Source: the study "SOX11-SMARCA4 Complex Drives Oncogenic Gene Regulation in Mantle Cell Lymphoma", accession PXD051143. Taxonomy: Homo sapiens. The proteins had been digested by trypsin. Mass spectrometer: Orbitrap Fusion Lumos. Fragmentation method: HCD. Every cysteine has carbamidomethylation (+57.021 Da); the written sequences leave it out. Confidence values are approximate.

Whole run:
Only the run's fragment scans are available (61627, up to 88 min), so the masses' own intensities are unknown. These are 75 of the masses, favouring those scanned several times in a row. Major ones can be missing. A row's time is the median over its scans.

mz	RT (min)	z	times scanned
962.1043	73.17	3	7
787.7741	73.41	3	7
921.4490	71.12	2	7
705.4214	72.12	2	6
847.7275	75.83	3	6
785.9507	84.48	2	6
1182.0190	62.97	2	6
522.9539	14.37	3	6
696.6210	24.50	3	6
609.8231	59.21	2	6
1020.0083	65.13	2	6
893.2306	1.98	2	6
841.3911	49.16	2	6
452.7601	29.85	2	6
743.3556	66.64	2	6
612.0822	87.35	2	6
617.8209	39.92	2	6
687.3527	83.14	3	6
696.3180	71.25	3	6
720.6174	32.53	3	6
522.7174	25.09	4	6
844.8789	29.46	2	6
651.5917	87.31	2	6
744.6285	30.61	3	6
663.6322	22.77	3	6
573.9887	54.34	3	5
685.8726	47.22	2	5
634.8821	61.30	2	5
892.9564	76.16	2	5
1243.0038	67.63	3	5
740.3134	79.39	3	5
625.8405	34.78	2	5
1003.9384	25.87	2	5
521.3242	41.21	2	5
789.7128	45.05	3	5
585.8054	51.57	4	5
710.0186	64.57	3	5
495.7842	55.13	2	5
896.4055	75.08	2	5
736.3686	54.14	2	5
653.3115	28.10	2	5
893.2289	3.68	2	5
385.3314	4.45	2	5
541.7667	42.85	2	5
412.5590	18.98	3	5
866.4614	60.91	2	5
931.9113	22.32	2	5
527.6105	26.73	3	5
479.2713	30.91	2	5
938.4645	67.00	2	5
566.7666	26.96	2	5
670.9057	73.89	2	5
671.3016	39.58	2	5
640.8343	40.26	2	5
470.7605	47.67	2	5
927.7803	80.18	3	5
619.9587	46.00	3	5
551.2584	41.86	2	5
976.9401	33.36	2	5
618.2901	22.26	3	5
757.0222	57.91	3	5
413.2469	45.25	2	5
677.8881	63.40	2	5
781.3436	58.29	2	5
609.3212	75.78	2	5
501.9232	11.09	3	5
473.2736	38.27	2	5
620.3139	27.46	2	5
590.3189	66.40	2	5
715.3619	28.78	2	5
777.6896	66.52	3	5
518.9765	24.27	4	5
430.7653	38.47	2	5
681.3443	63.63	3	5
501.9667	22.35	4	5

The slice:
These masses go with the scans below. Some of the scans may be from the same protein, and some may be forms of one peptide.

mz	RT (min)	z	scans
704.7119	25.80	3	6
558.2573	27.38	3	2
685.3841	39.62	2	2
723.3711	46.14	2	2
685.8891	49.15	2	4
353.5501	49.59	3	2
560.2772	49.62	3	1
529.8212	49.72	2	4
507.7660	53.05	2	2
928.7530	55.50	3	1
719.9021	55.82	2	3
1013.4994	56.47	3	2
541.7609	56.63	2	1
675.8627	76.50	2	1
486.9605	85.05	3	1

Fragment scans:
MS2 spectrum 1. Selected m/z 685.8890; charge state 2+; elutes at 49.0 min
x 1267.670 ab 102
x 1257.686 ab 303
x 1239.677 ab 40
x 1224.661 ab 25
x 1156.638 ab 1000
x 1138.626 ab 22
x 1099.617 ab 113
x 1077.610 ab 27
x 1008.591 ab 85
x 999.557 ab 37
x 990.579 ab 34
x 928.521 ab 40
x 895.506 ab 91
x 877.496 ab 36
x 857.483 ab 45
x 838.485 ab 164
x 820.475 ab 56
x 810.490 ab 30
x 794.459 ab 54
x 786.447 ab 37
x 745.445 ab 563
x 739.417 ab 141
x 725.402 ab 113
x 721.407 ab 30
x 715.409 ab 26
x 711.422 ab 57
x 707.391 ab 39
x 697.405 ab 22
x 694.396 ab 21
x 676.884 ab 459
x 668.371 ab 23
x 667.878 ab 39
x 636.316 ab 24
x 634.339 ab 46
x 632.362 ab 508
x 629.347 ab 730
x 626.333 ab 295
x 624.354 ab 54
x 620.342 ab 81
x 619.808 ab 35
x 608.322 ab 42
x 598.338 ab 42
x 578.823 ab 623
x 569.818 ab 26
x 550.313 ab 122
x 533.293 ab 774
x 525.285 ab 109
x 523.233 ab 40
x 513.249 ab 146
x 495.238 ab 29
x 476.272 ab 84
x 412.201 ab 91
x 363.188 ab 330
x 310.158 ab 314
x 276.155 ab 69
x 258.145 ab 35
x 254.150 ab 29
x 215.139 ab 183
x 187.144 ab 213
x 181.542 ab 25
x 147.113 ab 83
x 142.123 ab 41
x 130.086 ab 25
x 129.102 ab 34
Rank 1: (+27.99)-SGRPSLRLLSEK
Certainty: 0.35
Also possible: SGRPS(+27.99)LRLLSEK, probability 0.30; S(+27.99)GRPSLRLLSEK, probability 0.20
The doubt is over which residue is modified.
Protein: RNA exonuclease 4 (REXO4, Q9GZR2)
Fragment assignments (first sequence): 129.102 = y1-H2O, 130.086 = y1-NH3, 147.113 = y1, 258.145 = y2-H2O, 276.155 = y2, 363.188 = y3, 476.272 = y4, 495.238 = b5-H2O, 513.249 = b5, 608.322 = b6-H2O, 626.333 = b6, 676.884 = precursor-H2O++, 745.445 = y6, 877.496 = b8-H2O, 895.506 = b8, 990.579 = b9-H2O, 1008.591 = b9, 1077.610 = b10-H2O, 1224.661 = b11

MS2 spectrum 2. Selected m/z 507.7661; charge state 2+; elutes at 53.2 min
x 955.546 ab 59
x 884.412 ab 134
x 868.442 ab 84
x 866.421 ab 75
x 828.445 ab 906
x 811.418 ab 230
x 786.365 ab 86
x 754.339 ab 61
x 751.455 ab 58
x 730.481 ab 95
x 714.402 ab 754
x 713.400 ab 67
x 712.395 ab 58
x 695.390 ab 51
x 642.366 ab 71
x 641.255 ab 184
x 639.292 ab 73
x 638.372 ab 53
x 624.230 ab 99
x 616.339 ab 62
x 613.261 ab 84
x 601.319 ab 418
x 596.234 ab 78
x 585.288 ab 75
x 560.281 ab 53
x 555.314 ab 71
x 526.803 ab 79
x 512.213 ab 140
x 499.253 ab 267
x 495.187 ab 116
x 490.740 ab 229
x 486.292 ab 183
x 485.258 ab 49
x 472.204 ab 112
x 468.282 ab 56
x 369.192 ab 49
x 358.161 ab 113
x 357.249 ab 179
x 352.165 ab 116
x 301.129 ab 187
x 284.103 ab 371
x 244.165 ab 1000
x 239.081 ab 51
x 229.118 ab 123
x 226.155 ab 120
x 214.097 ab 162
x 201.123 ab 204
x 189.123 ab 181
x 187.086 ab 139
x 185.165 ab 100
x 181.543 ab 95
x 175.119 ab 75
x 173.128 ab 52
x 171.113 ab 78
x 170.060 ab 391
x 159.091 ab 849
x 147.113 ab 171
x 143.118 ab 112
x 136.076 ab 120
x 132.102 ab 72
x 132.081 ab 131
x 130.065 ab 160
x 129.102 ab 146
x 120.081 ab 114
Rank 1: WNLDELPK
Certainty: 0.99
Protein: Probable ATP-dependent RNA helicase DDX5 (DDX5, P17844)
Fragment assignments: 129.102 = y1-H2O, 147.113 = y1, 159.091 = imm(W), 201.123 = internal-LD-CO, 226.155 = y2-H2O, 229.118 = internal-LD, 244.165 = y2, 284.103 = b2-NH3, 301.129 = b2, 357.249 = y3, 358.161 = internal-LDE, 468.282 = y4-H2O, 472.204 = internal-NLDE, 486.292 = y4, 499.253 = precursor-NH3++, 512.213 = b4-NH3, 601.319 = y5, 641.255 = b5-NH3, 714.402 = y6, 754.339 = b6-NH3, 811.418 = y7-NH3, 828.445 = y7

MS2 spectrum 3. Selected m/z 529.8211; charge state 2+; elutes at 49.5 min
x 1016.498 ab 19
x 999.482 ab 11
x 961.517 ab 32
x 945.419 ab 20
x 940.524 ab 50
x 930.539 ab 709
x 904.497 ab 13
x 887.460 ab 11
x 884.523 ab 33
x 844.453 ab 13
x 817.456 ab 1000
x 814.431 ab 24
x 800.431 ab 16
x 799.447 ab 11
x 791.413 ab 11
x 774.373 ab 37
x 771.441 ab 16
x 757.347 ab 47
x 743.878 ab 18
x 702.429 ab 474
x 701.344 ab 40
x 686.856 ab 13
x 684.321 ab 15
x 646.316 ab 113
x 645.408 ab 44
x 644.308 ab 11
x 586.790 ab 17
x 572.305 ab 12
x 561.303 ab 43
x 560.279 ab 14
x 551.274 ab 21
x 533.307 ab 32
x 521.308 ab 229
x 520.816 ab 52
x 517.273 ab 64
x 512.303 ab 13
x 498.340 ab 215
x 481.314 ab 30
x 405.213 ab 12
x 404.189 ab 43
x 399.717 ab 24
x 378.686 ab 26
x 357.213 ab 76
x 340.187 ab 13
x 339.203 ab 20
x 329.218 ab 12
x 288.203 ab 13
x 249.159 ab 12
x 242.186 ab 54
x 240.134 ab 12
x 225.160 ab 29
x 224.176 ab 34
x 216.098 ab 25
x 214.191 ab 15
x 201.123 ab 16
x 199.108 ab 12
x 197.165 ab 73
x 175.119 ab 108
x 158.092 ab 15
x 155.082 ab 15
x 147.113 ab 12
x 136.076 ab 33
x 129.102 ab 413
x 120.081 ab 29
Rank 1: KLDGFPLLR
Certainty: 0.99
Protein: U2 small nuclear ribonucleoprotein A' (SNRPA1, P09661)
Fragment assignments: 120.081 = imm(F), 158.092 = y1-NH3, 175.119 = y1, 199.108 = b4-NH3++, 214.191 = a2, 224.176 = b2-H2O, 225.160 = b2-NH3, 242.186 = b2, 288.203 = y2, 329.218 = a3, 339.203 = b3-H2O, 340.187 = b3-NH3, 357.213 = b3, 481.314 = y4-NH3, 498.340 = y4, 520.816 = precursor-H2O++, 521.308 = precursor-NH3++, 533.307 = a5, 561.303 = b5, 645.408 = y5, 702.429 = y6, 771.441 = b7, 799.447 = y7-H2O, 800.431 = y7-NH3, 817.456 = y7, 884.523 = b8, 930.539 = y8
Likely interfering peptide: TNEKVELQELNDR [z=3] - 216.098 = b2, 404.189 = y3, 517.273 = y4, 572.305 = b5, 646.316 = y5, 701.344 = b6, 774.373 = y6, 814.431 = b7, 887.460 = y7, 1016.498 = y8

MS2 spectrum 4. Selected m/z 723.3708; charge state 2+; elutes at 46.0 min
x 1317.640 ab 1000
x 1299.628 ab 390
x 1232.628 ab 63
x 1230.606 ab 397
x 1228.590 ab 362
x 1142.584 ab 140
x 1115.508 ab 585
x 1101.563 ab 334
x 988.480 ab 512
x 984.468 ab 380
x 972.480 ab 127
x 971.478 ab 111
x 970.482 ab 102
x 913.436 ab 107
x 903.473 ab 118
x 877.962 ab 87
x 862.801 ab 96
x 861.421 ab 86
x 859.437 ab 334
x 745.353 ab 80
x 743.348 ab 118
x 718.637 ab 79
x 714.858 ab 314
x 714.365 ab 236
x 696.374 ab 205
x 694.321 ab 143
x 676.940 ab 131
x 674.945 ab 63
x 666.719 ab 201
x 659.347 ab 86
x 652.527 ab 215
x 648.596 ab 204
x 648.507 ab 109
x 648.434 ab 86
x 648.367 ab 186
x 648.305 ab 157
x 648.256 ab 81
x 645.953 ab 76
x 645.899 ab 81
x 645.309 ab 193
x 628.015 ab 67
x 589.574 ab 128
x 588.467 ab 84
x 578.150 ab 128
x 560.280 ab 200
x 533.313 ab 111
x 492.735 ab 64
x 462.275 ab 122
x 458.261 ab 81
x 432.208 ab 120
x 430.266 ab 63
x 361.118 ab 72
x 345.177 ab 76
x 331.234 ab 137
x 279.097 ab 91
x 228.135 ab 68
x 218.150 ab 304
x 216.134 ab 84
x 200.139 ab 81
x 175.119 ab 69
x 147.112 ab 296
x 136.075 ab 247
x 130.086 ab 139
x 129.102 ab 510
Rank 1: KSEIEYYAMLAK
Certainty: 0.99
Protein: Large ribosomal subunit protein eL30 (RPL30, P62888)
Fragment assignments: 129.102 = y1-H2O, 130.086 = y1-NH3, 136.075 = imm(Y), 147.112 = y1, 200.139 = y2-H2O, 216.134 = b2, 218.150 = y2, 331.234 = y3, 345.177 = b3, 430.266 = a4, 458.261 = b4, 462.275 = y4, 492.735 = b8++, 533.313 = y5, 696.374 = y6, 714.365 = precursor-H2O++, 714.858 = precursor-NH3++, 859.437 = y7, 913.436 = b7, 984.468 = b8, 988.480 = y8, 1101.563 = y9, 1115.508 = b9, 1228.590 = b10, 1230.606 = y10, 1299.628 = b11, 1317.640 = y11

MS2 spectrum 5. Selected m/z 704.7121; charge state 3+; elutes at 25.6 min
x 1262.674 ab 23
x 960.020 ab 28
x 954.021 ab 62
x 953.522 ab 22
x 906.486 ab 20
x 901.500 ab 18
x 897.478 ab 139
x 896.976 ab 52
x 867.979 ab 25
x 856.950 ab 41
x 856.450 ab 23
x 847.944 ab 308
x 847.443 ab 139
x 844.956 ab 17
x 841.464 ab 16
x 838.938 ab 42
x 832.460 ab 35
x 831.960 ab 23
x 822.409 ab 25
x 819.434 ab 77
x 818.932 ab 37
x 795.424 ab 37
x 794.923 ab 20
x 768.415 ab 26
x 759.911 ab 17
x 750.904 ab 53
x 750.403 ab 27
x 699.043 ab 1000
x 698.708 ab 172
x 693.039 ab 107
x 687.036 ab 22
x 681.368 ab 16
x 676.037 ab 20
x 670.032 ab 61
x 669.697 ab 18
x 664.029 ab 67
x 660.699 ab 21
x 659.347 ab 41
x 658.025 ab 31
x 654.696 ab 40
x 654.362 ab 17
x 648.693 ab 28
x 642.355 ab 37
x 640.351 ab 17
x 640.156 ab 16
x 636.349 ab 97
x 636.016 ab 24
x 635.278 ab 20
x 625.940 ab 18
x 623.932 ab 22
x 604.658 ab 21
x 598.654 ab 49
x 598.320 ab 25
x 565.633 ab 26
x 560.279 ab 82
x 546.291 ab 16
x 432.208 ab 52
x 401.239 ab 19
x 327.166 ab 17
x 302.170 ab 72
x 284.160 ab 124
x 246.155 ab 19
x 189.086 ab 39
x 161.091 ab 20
Rank 1: not identified

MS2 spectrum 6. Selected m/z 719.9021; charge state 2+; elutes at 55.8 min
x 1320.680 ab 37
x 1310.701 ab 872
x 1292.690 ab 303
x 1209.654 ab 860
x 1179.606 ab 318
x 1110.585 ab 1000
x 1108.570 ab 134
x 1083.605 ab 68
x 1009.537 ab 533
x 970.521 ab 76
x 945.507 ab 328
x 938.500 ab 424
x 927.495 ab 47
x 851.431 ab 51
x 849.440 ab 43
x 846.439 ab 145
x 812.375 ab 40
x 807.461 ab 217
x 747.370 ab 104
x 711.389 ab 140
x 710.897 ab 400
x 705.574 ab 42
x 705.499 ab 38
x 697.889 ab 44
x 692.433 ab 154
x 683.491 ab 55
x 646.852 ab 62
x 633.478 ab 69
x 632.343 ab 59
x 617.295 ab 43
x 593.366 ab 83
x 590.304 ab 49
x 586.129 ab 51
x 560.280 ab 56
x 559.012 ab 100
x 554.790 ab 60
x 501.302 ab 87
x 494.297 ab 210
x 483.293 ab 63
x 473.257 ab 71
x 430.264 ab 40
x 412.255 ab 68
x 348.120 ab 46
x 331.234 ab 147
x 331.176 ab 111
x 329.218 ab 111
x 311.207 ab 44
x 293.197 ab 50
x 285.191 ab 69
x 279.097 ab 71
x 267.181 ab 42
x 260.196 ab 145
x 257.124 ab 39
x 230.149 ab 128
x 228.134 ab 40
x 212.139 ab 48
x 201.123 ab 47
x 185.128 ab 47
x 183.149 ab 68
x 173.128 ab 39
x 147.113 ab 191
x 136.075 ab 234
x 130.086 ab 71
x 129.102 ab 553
Rank 1: KTVTAMDVVYALK
Certainty: 0.99
Protein: Histone H4 (H4C1, P62805)
Fragment assignments: 129.102 = y1-H2O, 130.086 = y1-NH3, 136.075 = imm(Y), 147.113 = y1, 173.128 = internal-TV-CO, 185.128 = internal-AL, 201.123 = internal-TV, 212.139 = b2-H2O, 230.149 = b2, 260.196 = y2, 311.207 = b3-H2O, 329.218 = b3, 331.234 = y3, 412.255 = b4-H2O, 430.264 = b4, 473.257 = b9++, 483.293 = b5-H2O, 494.297 = y4, 501.302 = b5, 554.790 = b10++, 590.304 = b11++, 593.366 = y5, 632.343 = b6, 646.852 = b12++, 692.433 = y6, 710.897 = precursor-H2O++, 711.389 = precursor-NH3++, 747.370 = b7, 807.461 = y7, 846.439 = b8, 927.495 = b9-H2O, 938.500 = y8, 945.507 = b9, 1009.537 = y9, 1108.570 = b10, 1110.585 = y10, 1179.606 = b11, 1209.654 = y11, 1292.690 = b12, 1310.701 = y12

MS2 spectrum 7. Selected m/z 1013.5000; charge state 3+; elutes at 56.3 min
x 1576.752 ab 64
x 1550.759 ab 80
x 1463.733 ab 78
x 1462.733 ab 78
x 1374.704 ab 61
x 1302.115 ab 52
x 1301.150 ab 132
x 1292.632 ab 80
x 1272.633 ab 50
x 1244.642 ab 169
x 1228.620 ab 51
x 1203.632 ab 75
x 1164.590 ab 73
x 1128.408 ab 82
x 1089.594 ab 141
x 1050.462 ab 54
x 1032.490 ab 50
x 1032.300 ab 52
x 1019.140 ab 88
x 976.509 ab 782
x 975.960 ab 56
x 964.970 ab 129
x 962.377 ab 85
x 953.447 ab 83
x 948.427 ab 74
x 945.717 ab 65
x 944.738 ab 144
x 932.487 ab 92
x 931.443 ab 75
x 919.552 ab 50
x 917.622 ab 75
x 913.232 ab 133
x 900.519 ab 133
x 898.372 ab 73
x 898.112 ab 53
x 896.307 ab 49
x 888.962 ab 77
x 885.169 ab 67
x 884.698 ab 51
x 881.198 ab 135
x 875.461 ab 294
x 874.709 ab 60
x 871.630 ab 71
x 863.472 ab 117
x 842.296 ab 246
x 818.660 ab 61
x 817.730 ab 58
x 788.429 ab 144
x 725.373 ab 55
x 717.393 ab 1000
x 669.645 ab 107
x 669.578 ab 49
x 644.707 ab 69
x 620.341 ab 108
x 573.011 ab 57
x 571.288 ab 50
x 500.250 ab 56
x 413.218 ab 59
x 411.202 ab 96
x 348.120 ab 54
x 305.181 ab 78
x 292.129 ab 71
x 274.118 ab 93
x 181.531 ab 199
Rank 1: FSGFGSGAGGKPLEGLSN(+0.98)GNNITSAPPFASAK
Certainty: 0.85
Protein: Nuclear pore complex protein Nup50 (NUP50, Q9UKX7)
Fragment assignments: 274.118 = b3-H2O, 292.129 = b3, 305.181 = y3, 413.218 = internal-APPF, 500.250 = internal-PPFAS, 571.288 = internal-PPFASA, 620.341 = y6, 717.393 = y7, 788.429 = y8, 875.461 = y9, 953.447 = b11, 976.509 = y10, 1032.490 = b12-H2O, 1089.594 = y11, 1164.590 = y24++, 1203.632 = y12, 1228.620 = y26++, 1292.632 = b14, 1374.704 = y14, 1462.733 = b16, 1463.733 = b16 M+1, 1576.752 = y16

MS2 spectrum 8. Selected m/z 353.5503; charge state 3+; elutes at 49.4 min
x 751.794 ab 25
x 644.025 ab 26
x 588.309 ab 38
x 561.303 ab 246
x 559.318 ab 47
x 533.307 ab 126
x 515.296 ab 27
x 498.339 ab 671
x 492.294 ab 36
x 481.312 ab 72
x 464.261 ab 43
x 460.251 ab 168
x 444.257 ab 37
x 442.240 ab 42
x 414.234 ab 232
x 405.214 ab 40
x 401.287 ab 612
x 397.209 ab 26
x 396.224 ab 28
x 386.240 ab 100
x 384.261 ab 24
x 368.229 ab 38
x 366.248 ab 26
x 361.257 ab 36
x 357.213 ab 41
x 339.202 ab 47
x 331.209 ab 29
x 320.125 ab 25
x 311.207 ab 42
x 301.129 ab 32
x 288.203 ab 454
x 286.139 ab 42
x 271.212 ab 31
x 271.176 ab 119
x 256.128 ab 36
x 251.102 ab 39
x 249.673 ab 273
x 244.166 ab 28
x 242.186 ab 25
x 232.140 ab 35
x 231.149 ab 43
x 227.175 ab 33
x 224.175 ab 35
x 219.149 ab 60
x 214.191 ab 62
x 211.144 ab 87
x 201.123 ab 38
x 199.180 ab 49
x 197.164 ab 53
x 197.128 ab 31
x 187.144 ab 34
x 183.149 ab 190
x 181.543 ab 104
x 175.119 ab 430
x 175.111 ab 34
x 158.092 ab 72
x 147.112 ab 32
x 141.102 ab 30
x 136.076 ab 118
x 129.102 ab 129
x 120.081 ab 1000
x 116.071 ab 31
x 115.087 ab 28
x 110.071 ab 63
Same neutral mass as scan 3, at another charge and at about the same time. The peaks in common include that scan's b2, b3, b5, y1, y2 and y4.
Rank 1: KLDGFPLLR
Certainty: 0.99
Protein: U2 small nuclear ribonucleoprotein A' (SNRPA1, P09661)
Fragment assignments: 120.081 = imm(F), 158.092 = y1-NH3, 175.119 = y1, 183.149 = internal-PL-CO, 199.180 = internal-LL-CO, 211.144 = internal-PL, 214.191 = a2, 224.175 = b2-H2O, 227.175 = internal-LL, 242.186 = b2, 249.673 = y4++, 271.176 = y2-NH3, 286.139 = internal-LDG, 288.203 = y2, 320.125 = internal-DGF, 339.202 = b3-H2O, 357.213 = b3, 384.261 = y3-NH3, 386.240 = a4, 396.224 = b4-H2O, 397.209 = b4-NH3, 401.287 = y3, 414.234 = b4, 481.312 = y4-NH3, 498.339 = y4, 533.307 = a5, 561.303 = b5

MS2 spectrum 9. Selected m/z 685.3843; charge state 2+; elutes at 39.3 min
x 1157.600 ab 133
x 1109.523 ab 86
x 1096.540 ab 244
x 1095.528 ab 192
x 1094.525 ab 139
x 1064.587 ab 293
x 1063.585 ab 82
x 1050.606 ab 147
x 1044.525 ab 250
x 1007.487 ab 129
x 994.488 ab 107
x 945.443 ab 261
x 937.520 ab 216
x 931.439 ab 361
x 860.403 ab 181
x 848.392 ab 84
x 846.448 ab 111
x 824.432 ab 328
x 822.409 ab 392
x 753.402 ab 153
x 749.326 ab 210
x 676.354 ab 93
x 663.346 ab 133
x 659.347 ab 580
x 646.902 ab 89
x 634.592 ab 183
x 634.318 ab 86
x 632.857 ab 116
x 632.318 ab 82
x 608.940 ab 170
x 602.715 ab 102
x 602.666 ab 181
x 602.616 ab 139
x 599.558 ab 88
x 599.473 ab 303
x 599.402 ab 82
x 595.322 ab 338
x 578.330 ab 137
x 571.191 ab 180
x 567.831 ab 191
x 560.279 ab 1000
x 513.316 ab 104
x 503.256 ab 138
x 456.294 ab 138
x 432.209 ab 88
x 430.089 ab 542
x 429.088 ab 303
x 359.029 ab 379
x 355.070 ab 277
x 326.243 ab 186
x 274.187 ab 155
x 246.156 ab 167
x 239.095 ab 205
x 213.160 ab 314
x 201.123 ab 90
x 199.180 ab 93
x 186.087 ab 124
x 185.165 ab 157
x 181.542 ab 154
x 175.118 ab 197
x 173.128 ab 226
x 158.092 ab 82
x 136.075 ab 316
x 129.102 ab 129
Rank 1: LVILANNCP(+15.99)ALR
Certainty: 0.65
Protein: Large ribosomal subunit protein eL30 (RPL30, P62888), if the peptide is right
Fragment assignments: 158.092 = y1-NH3, 175.118 = y1, 185.165 = a2, 213.160 = b2, 326.243 = b3, 632.318 = y5, 860.403 = y7, 931.439 = y8, 1044.525 = y9, 1157.600 = y10

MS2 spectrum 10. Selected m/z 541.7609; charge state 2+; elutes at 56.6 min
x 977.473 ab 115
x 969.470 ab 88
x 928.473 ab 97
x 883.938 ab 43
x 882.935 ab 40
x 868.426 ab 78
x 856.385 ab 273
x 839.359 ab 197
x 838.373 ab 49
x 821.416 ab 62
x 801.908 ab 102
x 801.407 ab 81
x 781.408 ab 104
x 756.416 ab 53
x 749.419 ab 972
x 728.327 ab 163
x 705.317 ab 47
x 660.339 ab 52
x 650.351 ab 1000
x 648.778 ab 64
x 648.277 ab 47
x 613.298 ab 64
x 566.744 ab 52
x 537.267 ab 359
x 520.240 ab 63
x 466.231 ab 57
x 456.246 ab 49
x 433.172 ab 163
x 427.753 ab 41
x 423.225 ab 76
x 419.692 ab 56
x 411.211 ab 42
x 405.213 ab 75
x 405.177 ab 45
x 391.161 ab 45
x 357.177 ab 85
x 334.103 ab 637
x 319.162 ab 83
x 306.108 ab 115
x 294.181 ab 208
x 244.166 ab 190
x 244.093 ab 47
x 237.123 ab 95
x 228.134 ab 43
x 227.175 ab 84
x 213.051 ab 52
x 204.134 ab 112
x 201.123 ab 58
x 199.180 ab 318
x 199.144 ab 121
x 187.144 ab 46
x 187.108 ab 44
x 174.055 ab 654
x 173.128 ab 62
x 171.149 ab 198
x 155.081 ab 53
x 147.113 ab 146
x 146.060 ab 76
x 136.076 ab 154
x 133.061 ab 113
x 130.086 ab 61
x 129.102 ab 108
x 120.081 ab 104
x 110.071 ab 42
Rank 1: DW(+31.99)VLNEFK
Certainty: 0.90
Protein: Probable ATP-dependent RNA helicase DDX5 (DDX5, P17844)
Fragment assignments: 120.081 = imm(F), 129.102 = y1-H2O, 130.086 = y1-NH3, 147.113 = y1, 228.134 = internal-LN, 244.093 = internal-NE, 294.181 = y2, 306.108 = a2, 334.103 = b2, 357.177 = internal-LNE, 391.161 = internal-NEF, 405.177 = a3, 405.213 = y3-H2O, 423.225 = y3, 433.172 = b3, 456.246 = internal-VLNE, 520.240 = y4-NH3, 537.267 = y4, 650.351 = y5, 749.419 = y6

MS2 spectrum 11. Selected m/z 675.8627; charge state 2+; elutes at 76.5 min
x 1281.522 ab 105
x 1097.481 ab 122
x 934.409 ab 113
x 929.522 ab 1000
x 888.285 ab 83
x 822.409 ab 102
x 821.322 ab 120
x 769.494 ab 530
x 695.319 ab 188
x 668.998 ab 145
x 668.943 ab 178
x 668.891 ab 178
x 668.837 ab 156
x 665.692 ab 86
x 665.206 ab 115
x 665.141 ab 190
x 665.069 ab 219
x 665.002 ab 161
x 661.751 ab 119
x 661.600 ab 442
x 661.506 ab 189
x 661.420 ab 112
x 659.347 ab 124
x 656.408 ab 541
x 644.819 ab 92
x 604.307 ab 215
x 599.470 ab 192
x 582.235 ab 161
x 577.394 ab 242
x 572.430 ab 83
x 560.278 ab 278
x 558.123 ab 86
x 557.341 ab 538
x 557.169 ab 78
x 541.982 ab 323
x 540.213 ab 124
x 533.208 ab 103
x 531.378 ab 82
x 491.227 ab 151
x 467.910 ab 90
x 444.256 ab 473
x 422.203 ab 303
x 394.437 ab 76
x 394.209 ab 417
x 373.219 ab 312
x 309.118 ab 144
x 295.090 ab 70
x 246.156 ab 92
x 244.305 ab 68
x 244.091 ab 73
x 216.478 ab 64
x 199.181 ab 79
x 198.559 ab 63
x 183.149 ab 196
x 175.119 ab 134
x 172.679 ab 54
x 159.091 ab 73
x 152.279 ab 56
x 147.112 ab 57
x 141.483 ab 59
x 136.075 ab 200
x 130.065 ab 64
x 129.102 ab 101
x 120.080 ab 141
Rank 1: GD(-18.01)GPICLVLAPTR
Certainty: 0.85
Protein: Probable ATP-dependent RNA helicase DDX5 (DDX5, P17844) (or a close relative)
Fragment assignments: 175.119 = y1, 309.118 = b4, 373.219 = y3, 394.209 = a5, 422.203 = b5, 444.256 = y4, 557.341 = y5, 582.235 = b6, 656.408 = y6, 695.319 = b7, 769.494 = y7, 929.522 = y8

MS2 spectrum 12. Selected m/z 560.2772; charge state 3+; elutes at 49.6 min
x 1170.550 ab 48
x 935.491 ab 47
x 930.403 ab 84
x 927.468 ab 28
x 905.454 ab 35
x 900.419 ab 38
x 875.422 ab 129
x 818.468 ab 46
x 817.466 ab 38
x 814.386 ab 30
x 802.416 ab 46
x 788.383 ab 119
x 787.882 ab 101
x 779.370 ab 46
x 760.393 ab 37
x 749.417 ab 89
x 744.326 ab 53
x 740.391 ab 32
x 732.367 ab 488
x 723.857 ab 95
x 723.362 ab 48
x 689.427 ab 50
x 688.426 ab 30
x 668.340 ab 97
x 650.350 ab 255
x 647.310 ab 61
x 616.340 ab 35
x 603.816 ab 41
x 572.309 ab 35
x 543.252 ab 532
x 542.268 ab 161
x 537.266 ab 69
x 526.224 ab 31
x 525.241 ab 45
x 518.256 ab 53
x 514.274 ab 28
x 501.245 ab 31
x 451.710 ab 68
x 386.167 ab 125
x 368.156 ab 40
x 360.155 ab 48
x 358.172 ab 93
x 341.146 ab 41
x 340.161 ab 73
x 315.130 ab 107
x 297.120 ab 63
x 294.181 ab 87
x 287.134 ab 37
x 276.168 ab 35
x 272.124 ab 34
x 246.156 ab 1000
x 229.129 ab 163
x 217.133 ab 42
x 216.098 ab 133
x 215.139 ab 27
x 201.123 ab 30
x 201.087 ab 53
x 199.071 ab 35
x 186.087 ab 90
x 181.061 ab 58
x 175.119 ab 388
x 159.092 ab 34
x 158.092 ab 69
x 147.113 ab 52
Relative to scan 10, the neutral mass is about 596.30 Da heavier. Recurring here: that scan's y1, y2, y4, y5 and y6. Moved by the same mass: that scan's b2 to 930.403 (b7 here).
Rank 1: SQQERDWVLNEFK
Certainty: 0.99
Protein: Probable ATP-dependent RNA helicase DDX5 (DDX5, P17844)
Fragment assignments: 147.113 = y1, 159.092 = imm(W), 199.071 = b2-NH3, 216.098 = b2, 276.168 = y2-H2O, 294.181 = y2, 368.156 = internal-QQE-H2O, 386.167 = internal-QQE, 537.266 = y4, 542.268 = internal-QQER, 603.816 = y9++, 650.350 = y5, 668.340 = y10++, 723.362 = y11-H2O++, 723.857 = y11-NH3++, 732.367 = y11++, 744.326 = b6, 749.417 = y6, 787.882 = y12-NH3++, 788.383 = y12-NH3++ M+1, 930.403 = b7, 935.491 = y7

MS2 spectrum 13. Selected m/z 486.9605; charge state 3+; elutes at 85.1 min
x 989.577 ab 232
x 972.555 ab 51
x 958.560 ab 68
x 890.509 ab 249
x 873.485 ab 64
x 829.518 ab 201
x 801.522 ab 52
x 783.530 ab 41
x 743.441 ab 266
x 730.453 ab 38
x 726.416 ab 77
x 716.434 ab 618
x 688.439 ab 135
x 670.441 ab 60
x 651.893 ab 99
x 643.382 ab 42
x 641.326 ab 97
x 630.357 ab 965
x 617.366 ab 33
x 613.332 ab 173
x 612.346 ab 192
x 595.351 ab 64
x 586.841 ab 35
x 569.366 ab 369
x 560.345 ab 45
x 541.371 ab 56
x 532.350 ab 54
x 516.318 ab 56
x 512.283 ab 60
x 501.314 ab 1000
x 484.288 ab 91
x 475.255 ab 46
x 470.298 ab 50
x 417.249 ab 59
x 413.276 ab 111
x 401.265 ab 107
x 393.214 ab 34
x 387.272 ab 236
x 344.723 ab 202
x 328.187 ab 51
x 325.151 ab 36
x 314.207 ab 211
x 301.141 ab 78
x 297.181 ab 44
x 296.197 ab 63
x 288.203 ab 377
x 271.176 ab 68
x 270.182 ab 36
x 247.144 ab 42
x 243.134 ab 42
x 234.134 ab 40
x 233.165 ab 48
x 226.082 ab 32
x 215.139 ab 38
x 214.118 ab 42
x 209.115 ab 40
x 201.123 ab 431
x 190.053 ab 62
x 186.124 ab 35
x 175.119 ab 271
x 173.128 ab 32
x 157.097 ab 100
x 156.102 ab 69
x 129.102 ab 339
Rank 1: GVLK(+72.02)VFLENVIR
Certainty: 0.75
Protein: Histone H4 (H4C1, P62805), if the peptide is right
Fragment assignments: 129.102 = a2, 157.097 = b2, 175.119 = y1, 186.124 = internal-NV-CO, 214.118 = internal-NV, 215.139 = internal-LE-CO, 243.134 = internal-LE, 247.144 = internal-VF, 270.182 = b3, 271.176 = y2-NH3, 288.203 = y2, 314.207 = internal-LK(+72.02), 387.272 = y3, 413.276 = internal-VLK(+72.02), 470.298 = b4, 484.288 = y4-NH3, 501.314 = y4, 541.371 = a5, 560.345 = internal-LK(+72.02)VF, 569.366 = b5, 586.841 = y9-NH3++, 595.351 = y9++, 612.346 = y5-H2O, 613.332 = y5-NH3, 630.357 = y5, 643.382 = y10-NH3++, 651.893 = y10++, 688.439 = a6, 716.434 = b6, 726.416 = y6-NH3, 743.441 = y6, 801.522 = a7, 829.518 = b7, 873.485 = y7-NH3, 890.509 = y7, 958.560 = b8, 972.555 = y8-NH3, 989.577 = y8

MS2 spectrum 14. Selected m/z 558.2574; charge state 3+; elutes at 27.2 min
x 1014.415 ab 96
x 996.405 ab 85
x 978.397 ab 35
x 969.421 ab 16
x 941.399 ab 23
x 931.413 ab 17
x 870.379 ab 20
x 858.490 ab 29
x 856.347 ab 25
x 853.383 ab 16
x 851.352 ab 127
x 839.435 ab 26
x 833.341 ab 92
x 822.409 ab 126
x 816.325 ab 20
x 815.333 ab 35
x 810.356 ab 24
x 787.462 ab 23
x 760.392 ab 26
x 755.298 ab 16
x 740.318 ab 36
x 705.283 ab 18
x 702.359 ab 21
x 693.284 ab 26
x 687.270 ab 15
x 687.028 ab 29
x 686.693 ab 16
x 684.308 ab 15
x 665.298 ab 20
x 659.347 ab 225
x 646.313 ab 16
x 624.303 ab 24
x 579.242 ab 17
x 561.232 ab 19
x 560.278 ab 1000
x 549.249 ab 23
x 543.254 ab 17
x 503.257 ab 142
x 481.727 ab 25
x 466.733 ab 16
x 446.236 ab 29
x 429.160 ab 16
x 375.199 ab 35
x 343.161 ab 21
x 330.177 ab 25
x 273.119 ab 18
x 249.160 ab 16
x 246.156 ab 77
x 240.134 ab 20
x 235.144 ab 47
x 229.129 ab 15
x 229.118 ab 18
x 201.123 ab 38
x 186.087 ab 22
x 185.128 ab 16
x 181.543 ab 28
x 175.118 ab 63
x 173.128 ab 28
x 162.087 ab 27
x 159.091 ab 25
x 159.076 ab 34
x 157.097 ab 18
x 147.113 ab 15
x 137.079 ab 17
Rank 1: WREM(+15.99)EEHRQAER
Certainty: 0.80
Protein: Mitogen-activated protein kinase kinase kinase kinase 4 (MAP4K4, O95819), if the peptide is right
Fragment assignments: 159.091 = imm(W), 175.118 = y1, 330.177 = y5++, 375.199 = y3, 503.257 = y4, 659.347 = y5, 684.308 = b5-CH4SO, 996.405 = b7-H2O, 1014.415 = b7

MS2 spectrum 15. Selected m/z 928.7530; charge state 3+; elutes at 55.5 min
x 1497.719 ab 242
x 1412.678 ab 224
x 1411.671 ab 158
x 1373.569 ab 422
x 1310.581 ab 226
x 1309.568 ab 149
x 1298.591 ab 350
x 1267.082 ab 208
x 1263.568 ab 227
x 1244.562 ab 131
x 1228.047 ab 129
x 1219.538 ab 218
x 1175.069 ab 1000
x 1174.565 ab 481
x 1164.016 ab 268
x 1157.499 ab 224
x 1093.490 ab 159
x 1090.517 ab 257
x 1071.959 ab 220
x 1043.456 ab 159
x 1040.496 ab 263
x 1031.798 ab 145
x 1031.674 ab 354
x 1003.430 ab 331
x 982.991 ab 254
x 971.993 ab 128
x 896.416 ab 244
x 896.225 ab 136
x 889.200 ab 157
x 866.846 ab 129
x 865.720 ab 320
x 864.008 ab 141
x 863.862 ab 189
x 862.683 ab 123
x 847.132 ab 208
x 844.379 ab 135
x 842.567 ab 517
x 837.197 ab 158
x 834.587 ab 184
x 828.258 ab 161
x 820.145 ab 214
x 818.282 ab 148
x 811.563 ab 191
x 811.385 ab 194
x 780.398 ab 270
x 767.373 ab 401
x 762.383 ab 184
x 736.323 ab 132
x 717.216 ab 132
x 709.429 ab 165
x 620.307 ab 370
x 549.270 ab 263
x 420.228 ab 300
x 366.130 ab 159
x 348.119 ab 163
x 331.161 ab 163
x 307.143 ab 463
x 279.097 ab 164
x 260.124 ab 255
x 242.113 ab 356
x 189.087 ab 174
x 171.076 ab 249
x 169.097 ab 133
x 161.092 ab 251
Rank 1: TSAAQAIHPGCGFLSENM(+15.99)EFAELCK
Certainty: 0.99
Protein: Methylcrotonoyl-CoA carboxylase subunit alpha, mitochondrial (MCCC1, Q96RQ3)
Fragment assignments: 161.092 = a2, 171.076 = b2-H2O, 189.087 = b2, 242.113 = b3-H2O, 260.124 = b3, 307.143 = y2, 331.161 = b4, 420.228 = y3, 549.270 = y4, 620.307 = y5, 762.383 = b8-H2O, 767.373 = y6, 780.398 = b8, 896.416 = y7, 1043.456 = y8, 1093.490 = y9-CH4SO, 1157.499 = y9, 1298.591 = b13, 1309.568 = y11-CH4SO, 1310.581 = y11-CH4SO M+1, 1373.569 = y11, 1411.671 = b14, 1412.678 = b14 M+1

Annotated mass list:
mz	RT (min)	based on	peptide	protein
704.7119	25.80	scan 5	unknown	-
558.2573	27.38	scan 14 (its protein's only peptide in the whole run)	WREM(+15.99)EEHRQAER (uncertain)	MAP4K4, if the peptide is right (rests on one peptide)
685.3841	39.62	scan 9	LVILANNCP(+15.99)ALR (uncertain)	RPL30, if the peptide is right
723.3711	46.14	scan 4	KSEIEYYAMLAK	RPL30
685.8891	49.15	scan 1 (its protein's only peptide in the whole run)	(+27.99)-SGRPSLRLLSEK (site uncertain)	REXO4 (rests on one peptide)
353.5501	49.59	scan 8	KLDGFPLLR	SNRPA1
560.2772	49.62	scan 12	SQQERDWVLNEFK	DDX5
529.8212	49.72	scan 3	KLDGFPLLR	SNRPA1
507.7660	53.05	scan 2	WNLDELPK	DDX5
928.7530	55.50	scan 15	TSAAQAIHPGCGFLSENM(+15.99)EFAELCK	MCCC1
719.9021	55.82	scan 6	KTVTAMDVVYALK	H4C1
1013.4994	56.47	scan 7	FSGFGSGAGGKPLEGLSN(+0.98)GNNITSAPPFASAK	NUP50
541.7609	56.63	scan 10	DW(+31.99)VLNEFK	DDX5
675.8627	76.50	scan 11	GD(-18.01)GPICLVLAPTR	DDX5 (or a close relative)
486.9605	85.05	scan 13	GVLK(+72.02)VFLENVIR (uncertain)	H4C1, if the peptide is right

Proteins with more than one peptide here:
- Scans 2, 10, 11 and 12: 4 peptides of Probable ATP-dependent RNA helicase DDX5 (DDX5, P17844). These scans cover residues 46-53, 165-177 and 376-388 of its 614 residues. 1 of the peptides could also come from a close relative.